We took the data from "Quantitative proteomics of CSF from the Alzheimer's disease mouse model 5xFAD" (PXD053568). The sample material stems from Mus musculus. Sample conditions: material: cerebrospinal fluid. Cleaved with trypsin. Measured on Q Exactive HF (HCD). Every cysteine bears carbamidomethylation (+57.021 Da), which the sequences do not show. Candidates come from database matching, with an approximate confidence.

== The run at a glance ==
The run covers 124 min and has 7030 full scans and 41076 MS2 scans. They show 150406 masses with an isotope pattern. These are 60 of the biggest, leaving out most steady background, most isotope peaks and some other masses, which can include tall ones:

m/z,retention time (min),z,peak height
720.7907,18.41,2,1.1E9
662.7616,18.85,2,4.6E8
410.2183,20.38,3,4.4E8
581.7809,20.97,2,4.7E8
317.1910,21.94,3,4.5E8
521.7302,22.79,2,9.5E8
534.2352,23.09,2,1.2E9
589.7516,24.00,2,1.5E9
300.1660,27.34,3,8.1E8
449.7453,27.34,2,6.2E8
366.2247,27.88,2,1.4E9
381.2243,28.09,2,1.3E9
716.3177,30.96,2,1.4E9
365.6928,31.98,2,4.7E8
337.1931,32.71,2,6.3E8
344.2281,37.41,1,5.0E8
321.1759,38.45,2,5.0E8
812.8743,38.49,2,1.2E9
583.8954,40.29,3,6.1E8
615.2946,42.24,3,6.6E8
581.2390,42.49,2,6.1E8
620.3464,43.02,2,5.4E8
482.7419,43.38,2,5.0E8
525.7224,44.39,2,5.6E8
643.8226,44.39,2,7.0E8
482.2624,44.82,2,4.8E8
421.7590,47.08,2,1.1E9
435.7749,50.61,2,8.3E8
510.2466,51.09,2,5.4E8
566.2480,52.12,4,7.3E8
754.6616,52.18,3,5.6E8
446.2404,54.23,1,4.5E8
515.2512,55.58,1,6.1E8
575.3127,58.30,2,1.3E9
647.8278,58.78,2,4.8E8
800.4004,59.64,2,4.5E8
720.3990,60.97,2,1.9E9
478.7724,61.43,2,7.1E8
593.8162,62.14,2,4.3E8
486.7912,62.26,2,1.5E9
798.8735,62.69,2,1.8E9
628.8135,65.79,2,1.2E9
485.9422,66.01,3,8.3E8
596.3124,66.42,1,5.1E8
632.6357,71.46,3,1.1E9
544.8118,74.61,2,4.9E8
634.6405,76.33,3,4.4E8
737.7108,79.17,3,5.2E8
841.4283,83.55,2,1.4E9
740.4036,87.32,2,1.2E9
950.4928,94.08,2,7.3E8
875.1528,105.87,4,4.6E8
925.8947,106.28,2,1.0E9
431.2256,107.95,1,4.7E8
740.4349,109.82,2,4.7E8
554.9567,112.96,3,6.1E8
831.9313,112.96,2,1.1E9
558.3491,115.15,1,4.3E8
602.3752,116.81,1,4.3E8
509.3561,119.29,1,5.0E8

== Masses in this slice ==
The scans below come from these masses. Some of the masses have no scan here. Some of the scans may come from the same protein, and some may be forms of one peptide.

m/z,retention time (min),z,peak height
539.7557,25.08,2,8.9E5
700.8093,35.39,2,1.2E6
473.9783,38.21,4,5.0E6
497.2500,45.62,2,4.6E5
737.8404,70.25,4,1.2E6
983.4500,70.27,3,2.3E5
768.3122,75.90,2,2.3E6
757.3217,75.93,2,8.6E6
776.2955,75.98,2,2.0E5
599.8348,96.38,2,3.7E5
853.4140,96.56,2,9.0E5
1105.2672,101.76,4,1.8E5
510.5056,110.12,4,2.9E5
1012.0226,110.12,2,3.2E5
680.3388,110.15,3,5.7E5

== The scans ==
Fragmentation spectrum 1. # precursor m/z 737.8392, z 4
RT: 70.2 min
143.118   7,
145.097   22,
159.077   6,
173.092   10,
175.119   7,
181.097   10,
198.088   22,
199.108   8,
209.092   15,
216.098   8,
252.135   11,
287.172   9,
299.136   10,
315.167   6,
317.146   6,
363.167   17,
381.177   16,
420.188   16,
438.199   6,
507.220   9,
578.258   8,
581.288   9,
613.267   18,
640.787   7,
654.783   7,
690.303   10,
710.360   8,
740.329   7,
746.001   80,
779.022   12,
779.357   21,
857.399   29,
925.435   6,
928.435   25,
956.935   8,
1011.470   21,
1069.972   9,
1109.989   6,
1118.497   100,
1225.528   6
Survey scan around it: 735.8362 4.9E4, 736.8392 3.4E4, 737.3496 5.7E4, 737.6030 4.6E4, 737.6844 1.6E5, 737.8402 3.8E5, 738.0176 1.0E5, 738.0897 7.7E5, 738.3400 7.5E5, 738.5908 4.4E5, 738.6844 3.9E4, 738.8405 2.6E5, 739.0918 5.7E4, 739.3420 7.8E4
Suggested sequence: EPATGSAVPAQSRPCVDCHAFEFMQR 90%
Protein: NELL2-interacting cell ontogeny regulator 1 (Nicol1, Q3UR78)
What each peak is:
175.12: y1
581.29: y4
857.40: y6
928.44: y7
1225.53: y9
613.27: y9++
1069.97: y17++
1118.50: y18++
746.00: y18+++
779.02: y19+++
1109.99: y18-NH3++
209.09: b2-H2O
381.18: b4-H2O
438.20: b5-H2O
199.11: a2
145.10: AT-CO internal
159.08: TG internal
173.09: AT internal
198.09: QS-H2O internal
216.10: QS internal
315.17: GSAV internal
317.15: ATGS internal
779.36: y19+++ isotope

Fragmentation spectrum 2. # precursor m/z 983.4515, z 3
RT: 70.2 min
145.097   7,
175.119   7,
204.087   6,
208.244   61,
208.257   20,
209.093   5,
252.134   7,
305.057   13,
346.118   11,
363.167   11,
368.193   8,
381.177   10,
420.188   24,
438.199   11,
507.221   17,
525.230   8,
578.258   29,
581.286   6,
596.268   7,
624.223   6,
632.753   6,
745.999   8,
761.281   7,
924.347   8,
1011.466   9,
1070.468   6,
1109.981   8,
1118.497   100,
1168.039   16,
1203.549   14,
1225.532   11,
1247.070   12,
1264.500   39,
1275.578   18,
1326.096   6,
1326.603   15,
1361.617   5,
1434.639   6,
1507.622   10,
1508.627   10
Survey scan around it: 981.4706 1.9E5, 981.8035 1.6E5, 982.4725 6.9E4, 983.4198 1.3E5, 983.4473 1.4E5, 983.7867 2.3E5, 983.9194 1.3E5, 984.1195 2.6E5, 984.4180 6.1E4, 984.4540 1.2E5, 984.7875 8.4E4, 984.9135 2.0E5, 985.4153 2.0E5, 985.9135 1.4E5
The same neutral mass as scan 1, in a different charge state and at about the same time. The peaks in common include that scan's y1, y4, y9 and y18++.
Suggested sequence: EPATGSAVPAQSRPCVDCHAFEFMQR 90%
Protein: NELL2-interacting cell ontogeny regulator 1 (Nicol1, Q3UR78)
What each peak is:
175.12: y1
581.29: y4
1225.53: y9
1118.50: y18++
1168.04: y19++
1203.55: y20++
1247.07: y21++
1275.58: y22++
1326.10: y23++
1361.62: y24++
1109.98: y18-NH3++
209.09: b2-H2O
381.18: b4-H2O
438.20: b5-H2O
525.23: b6-H2O
596.27: b7-H2O
1326.60: y23++ isotope

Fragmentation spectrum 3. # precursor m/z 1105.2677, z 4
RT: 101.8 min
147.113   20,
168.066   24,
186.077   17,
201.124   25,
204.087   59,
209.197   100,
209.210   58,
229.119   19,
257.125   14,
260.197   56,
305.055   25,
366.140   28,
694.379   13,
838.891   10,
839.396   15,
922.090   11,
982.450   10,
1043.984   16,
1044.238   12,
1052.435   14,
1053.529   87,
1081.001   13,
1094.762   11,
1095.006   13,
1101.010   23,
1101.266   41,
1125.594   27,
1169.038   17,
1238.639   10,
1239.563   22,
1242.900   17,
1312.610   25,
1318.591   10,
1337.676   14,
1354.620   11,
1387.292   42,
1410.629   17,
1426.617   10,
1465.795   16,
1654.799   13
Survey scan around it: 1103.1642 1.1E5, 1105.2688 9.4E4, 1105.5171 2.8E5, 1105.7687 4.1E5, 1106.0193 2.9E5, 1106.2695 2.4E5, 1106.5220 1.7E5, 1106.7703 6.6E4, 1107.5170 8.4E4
Suggested sequence: VEQQEEILRPDTTDQGTPEFPEEELCSGKPFDAFTDLK, carrying a sodium ion in place of a proton (+21.982 Da) at an undetermined site 40%
Protein: Vitronectin (Vtn, P29788), if the peptide is right
What each peak is:
147.11: y1
260.20: y2
694.38: y6
1053.53: y9
1238.64: y11
1239.56: y21++
1318.59: y23++
922.09: y24+++
1354.62: y35+++
229.12: b2
1125.59: b9
1337.68: b11
1654.80: b14
1095.01: b19++
1410.63: b24++
201.12: a2
1101.01: prec-NH3++++
1101.27: prec-NH3++++ isotope

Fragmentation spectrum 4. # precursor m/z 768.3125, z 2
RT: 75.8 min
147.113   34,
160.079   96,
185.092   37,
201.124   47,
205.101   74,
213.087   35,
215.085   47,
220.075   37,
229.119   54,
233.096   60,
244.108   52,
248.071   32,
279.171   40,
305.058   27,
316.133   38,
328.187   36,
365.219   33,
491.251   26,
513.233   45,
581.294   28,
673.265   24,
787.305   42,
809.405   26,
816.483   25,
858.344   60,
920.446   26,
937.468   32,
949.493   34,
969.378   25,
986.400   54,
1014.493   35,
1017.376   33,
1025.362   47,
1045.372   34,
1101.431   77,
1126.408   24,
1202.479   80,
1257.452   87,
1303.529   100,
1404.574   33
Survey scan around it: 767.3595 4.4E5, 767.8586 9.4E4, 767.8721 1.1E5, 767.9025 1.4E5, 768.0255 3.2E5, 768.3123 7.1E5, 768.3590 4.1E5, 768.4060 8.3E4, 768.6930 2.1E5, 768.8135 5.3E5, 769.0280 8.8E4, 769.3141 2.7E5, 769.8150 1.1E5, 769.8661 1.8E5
Suggested sequence: MTTTDQANCPDFL with a sodium ion in place of a proton (+21.982 Da) (unlocalised) 90%
Protein: Apolipoprotein D (Apod, P51910)
What each peak is:
279.17: y2
513.23: y4
673.27: y5
787.31: y6
858.34: y7
986.40: y8
1101.43: y9
1202.48: y10
1303.53: y11
1404.57: y12
233.10: b2
1257.45: b11
969.38: y8-NH3
215.09: b2-H2O
316.13: b3-H2O
205.10: a2

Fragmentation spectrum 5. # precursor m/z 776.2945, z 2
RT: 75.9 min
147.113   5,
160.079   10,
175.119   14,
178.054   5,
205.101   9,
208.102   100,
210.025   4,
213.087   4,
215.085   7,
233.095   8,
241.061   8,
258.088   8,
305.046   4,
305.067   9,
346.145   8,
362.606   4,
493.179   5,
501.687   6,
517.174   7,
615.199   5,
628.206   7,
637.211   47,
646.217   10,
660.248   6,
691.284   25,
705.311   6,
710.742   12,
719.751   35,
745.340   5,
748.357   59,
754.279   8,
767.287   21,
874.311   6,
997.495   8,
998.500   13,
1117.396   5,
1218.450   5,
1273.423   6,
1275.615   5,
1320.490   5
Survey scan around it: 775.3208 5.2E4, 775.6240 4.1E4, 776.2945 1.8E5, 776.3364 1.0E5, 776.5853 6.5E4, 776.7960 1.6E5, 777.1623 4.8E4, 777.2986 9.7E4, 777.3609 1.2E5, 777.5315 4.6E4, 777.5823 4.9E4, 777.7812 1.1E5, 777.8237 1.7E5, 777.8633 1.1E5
Suggested sequence: MTTTDQANCPDFL with a calcium ion in place of two protons (+37.947 Da); the site is not settled 40%
Protein: Apolipoprotein D (Apod, P51910), if the peptide is right
What each peak is:
874.31: y7
1117.40: y9
1218.45: y10
233.10: b2
1273.42: b11
215.09: b2-H2O
205.10: a2
767.29: prec-H2O++

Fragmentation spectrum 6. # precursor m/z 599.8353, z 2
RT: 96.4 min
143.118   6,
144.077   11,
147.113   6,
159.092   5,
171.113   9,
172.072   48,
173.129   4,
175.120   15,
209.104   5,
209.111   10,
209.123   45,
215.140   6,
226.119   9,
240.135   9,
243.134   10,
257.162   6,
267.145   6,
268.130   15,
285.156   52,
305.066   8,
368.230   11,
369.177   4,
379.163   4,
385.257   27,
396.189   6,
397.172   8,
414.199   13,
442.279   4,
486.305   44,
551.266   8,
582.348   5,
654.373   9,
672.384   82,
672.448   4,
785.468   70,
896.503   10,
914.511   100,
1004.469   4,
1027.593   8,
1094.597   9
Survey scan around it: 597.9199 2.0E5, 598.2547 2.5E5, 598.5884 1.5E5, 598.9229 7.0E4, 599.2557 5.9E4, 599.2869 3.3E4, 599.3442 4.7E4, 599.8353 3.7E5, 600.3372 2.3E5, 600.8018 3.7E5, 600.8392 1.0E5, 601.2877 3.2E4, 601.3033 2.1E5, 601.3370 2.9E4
Suggested sequence: NGLELWTPLR 99%
Protein: Vitamin K-dependent protein S (Pros1, Q08761)
What each peak is:
175.12: y1
385.26: y3
486.31: y4
672.38: y5
785.47: y6
914.51: y7
1027.59: y8
172.07: b2
285.16: b3
414.20: b4
368.23: y3-NH3
654.37: y5-H2O
896.50: y7-H2O
267.15: b3-H2O
268.13: b3-NH3
396.19: b4-H2O
397.17: b4-NH3
144.08: a2
257.16: a3
143.12: GL-CO internal
171.11: GL internal
215.14: LE-CO internal
243.13: LE internal
159.09: imm W

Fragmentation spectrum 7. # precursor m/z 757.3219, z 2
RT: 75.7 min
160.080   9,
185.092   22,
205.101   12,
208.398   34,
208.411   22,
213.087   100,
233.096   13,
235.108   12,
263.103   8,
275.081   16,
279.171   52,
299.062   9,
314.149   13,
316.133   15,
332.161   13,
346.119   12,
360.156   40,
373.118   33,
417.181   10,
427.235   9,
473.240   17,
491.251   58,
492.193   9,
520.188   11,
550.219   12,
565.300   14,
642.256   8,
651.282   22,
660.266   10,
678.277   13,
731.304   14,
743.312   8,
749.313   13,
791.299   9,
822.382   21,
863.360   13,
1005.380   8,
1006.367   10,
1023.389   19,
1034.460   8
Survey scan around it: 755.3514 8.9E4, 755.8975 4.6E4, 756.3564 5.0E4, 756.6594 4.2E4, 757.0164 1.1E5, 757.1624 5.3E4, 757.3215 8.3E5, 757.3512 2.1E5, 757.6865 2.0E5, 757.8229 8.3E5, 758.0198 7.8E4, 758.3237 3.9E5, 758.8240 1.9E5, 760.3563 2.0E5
Compared with scan 4, this peptide measures about 21.98 Da lighter. Shared peaks include scan 4's b2 and y2. Shifted by that mass: scan 4's y4 to 491.25, y5 to 651.28.
Suggested sequence: MTTTDQANCPDFL 99%
Protein: Apolipoprotein D (Apod, P51910)
What each peak is:
279.17: y2
491.25: y4
651.28: y5
233.10: b2
550.22: b5
678.28: b6
749.31: b7
863.36: b8
1023.39: b9
473.24: y4-H2O
316.13: b3-H2O
417.18: b4-H2O
660.27: b6-H2O
731.30: b7-H2O
1005.38: b9-H2O
1006.37: b9-NH3
205.10: a2
185.09: PD-CO internal
213.09: PD internal
235.11: DF-CO internal
263.10: DF internal
275.08: NC internal
314.15: QAN internal
346.12: ANC internal
360.16: PDF internal
373.12: CPD internal
520.19: CPDF internal

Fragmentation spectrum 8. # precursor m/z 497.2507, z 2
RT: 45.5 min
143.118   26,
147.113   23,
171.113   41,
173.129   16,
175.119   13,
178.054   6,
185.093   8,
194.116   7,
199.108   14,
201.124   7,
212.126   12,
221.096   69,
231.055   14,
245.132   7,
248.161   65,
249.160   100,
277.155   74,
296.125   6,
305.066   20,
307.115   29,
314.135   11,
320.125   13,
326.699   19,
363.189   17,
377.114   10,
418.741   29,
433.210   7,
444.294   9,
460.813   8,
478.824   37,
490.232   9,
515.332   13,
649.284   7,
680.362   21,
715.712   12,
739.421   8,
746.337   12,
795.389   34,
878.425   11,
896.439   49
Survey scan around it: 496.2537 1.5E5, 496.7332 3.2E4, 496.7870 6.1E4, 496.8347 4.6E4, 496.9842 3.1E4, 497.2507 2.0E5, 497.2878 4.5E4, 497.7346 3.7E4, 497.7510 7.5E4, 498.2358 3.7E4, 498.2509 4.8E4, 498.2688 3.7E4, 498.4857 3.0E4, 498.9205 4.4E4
Suggested sequence: PTDGFLDTK 99%
Protein: Vitamin K-dependent protein S (Pros1, Q08761)
What each peak is:
147.11: y1
248.16: y2
363.19: y3
680.36: y6
795.39: y7
896.44: y8
199.11: b2
314.14: b3
746.34: b7
878.43: y8-H2O
296.13: b3-H2O
171.11: a2
320.13: DGF internal
433.21: DGFL internal

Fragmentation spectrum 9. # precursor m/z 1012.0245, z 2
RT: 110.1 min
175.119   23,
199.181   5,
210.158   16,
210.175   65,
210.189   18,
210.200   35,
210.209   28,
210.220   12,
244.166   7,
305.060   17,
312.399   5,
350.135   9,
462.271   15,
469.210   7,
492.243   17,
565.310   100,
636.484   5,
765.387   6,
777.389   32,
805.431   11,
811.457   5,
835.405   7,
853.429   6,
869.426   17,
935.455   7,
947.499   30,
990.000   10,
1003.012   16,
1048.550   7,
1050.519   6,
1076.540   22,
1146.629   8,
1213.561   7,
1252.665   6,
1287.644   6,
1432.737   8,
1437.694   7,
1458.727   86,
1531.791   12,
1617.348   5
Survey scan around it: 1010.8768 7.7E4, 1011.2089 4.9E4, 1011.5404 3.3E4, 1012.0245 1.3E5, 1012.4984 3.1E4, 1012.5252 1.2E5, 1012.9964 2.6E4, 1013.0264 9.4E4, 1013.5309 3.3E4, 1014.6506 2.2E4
Suggested sequence: LIQDVWGIEGPIDAAFTR plus a sodium ion in place of a proton (+21.982 Da), site not determined 40%
Protein: Vitronectin (Vtn, P29788), if the peptide is right
What each peak is:
175.12: y1
565.31: y5
1531.79: y14
492.24: b4
777.39: b6
947.50: b8
1076.54: b9
1458.73: b13
199.18: a2
1048.55: a9
1003.01: prec-H2O++

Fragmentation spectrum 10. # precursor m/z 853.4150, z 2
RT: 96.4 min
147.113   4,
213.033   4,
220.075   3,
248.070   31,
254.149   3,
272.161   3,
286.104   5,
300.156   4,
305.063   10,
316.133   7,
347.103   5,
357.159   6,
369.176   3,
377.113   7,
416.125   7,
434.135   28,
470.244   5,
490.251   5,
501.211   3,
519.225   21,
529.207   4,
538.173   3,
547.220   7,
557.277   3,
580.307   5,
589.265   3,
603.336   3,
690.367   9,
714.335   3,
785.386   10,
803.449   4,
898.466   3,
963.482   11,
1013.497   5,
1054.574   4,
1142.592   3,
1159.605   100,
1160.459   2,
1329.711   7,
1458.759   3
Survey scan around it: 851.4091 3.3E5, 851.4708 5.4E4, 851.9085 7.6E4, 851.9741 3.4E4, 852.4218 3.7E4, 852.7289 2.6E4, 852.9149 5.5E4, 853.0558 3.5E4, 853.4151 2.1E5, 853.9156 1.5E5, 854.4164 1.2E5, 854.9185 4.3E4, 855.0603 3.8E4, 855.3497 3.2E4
Suggested sequence: SCEGIPVCLSLDLDK 99%
Protein: Vitamin K-dependent protein S (Pros1, Q08761)
What each peak is:
147.11: y1
490.25: y4
603.34: y5
690.37: y6
803.45: y7
963.48: y8
1159.61: y10
580.31: y10++
1329.71: y12
1458.76: y13
248.07: b2
377.11: b3
434.14: b4
547.22: b5
416.13: b4-H2O
529.21: b5-H2O
220.08: a2
519.23: a5
300.16: EGI internal
347.10: CEG internal
357.16: PVC internal
470.24: IPVC internal
557.28: PVCLS internal

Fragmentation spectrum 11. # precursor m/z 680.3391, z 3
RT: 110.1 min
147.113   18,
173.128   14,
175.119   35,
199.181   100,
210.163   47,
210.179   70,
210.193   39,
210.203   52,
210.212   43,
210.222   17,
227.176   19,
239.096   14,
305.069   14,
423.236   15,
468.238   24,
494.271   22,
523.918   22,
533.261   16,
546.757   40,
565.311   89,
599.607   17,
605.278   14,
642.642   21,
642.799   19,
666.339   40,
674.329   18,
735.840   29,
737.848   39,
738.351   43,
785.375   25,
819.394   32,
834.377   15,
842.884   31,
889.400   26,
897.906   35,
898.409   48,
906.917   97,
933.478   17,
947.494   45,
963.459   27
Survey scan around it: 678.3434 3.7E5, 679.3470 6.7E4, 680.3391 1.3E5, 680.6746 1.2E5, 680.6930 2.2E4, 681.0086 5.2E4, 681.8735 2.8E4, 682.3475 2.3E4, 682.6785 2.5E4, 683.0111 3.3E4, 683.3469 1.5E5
Suggested sequence: LIQDVWGIEGPIDAAFTR plus a potassium ion in place of a proton (+37.956 Da), site not determined 90%
Protein: Vitronectin (Vtn, P29788)
What each peak is:
175.12: y1
423.24: y3
494.27: y4
565.31: y5
947.49: y9
642.80: y12++
735.84: y13++
785.38: y14++
842.88: y15++
906.92: y16++
963.46: y17++
642.64: y17+++
227.18: b2
605.28: y11-H2O++
834.38: y15-NH3++
897.91: y16-H2O++
898.41: y16-NH3++
199.18: a2
674.33: prec-H2O+++

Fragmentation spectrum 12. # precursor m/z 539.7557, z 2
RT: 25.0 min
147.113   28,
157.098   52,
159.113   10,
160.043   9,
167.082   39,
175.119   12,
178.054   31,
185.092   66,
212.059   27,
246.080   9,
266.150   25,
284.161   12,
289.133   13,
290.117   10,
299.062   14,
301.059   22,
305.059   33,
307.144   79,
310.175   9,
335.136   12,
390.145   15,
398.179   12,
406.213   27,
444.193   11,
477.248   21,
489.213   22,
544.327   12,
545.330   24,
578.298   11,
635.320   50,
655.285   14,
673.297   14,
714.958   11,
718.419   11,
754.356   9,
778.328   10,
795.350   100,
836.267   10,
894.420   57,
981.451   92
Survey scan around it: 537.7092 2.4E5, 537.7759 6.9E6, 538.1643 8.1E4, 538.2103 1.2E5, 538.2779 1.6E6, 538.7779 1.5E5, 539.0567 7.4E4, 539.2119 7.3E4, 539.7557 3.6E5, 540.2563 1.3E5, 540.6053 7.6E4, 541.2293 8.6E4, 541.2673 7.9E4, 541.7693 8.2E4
Suggested sequence: PSVCGTAVCK 99%
Protein: Vitamin K-dependent protein S (Pros1, Q08761)
What each peak is:
147.11: y1
307.14: y2
406.21: y3
477.25: y4
578.30: y5
635.32: y6
795.35: y7
398.18: y7++
894.42: y8
981.45: y9
185.09: b2
284.16: b3
444.19: b4
673.30: b7
289.13: y2-H2O
290.12: y2-NH3
778.33: y7-NH3
167.08: b2-H2O
266.15: b3-H2O
655.29: b7-H2O
754.36: b8-H2O
157.10: a2
390.15: CGTA internal

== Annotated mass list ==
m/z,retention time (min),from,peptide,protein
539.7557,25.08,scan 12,PSVCGTAVCK,Pros1
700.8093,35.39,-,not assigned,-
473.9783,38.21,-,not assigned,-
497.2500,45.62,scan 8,PTDGFLDTK,Pros1
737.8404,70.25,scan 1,EPATGSAVPAQSRPCVDCHAFEFMQR,Nicol1
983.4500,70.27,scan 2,EPATGSAVPAQSRPCVDCHAFEFMQR,Nicol1
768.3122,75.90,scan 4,"MTTTDQANCPDFL and a sodium ion in place of a proton (+21.982 Da), position not fixed by the fragments",Apod
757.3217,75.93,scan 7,MTTTDQANCPDFL,Apod
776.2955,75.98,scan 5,MTTTDQANCPDFL with a calcium ion in place of two protons (+37.947 Da) (unlocalised) (only a guess),"Apod, if the peptide is right"
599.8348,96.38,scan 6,NGLELWTPLR,Pros1
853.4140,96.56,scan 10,SCEGIPVCLSLDLDK,Pros1
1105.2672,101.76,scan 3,"VEQQEEILRPDTTDQGTPEFPEEELCSGKPFDAFTDLK, carrying a sodium ion in place of a proton (+21.982 Da) at an undetermined site (only a guess)","Vtn, if the peptide is right"
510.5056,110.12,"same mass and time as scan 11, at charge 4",LIQDVWGIEGPIDAAFTR with a potassium ion in place of a proton (+37.956 Da) (unlocalised),Vtn
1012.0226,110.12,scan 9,"LIQDVWGIEGPIDAAFTR, carrying a sodium ion in place of a proton (+21.982 Da) at an undetermined site (only a guess)","Vtn, if the peptide is right"
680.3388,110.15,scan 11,LIQDVWGIEGPIDAAFTR with a potassium ion in place of a proton (+37.956 Da); the site is not settled,Vtn

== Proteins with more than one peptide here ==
- Scans 6, 8, 10 and 12: 4 peptides of Vitamin K-dependent protein S (Pros1, Q08761). These scans cover residues 209-218, 281-295, 416-424 and 581-590 of its 675 residues.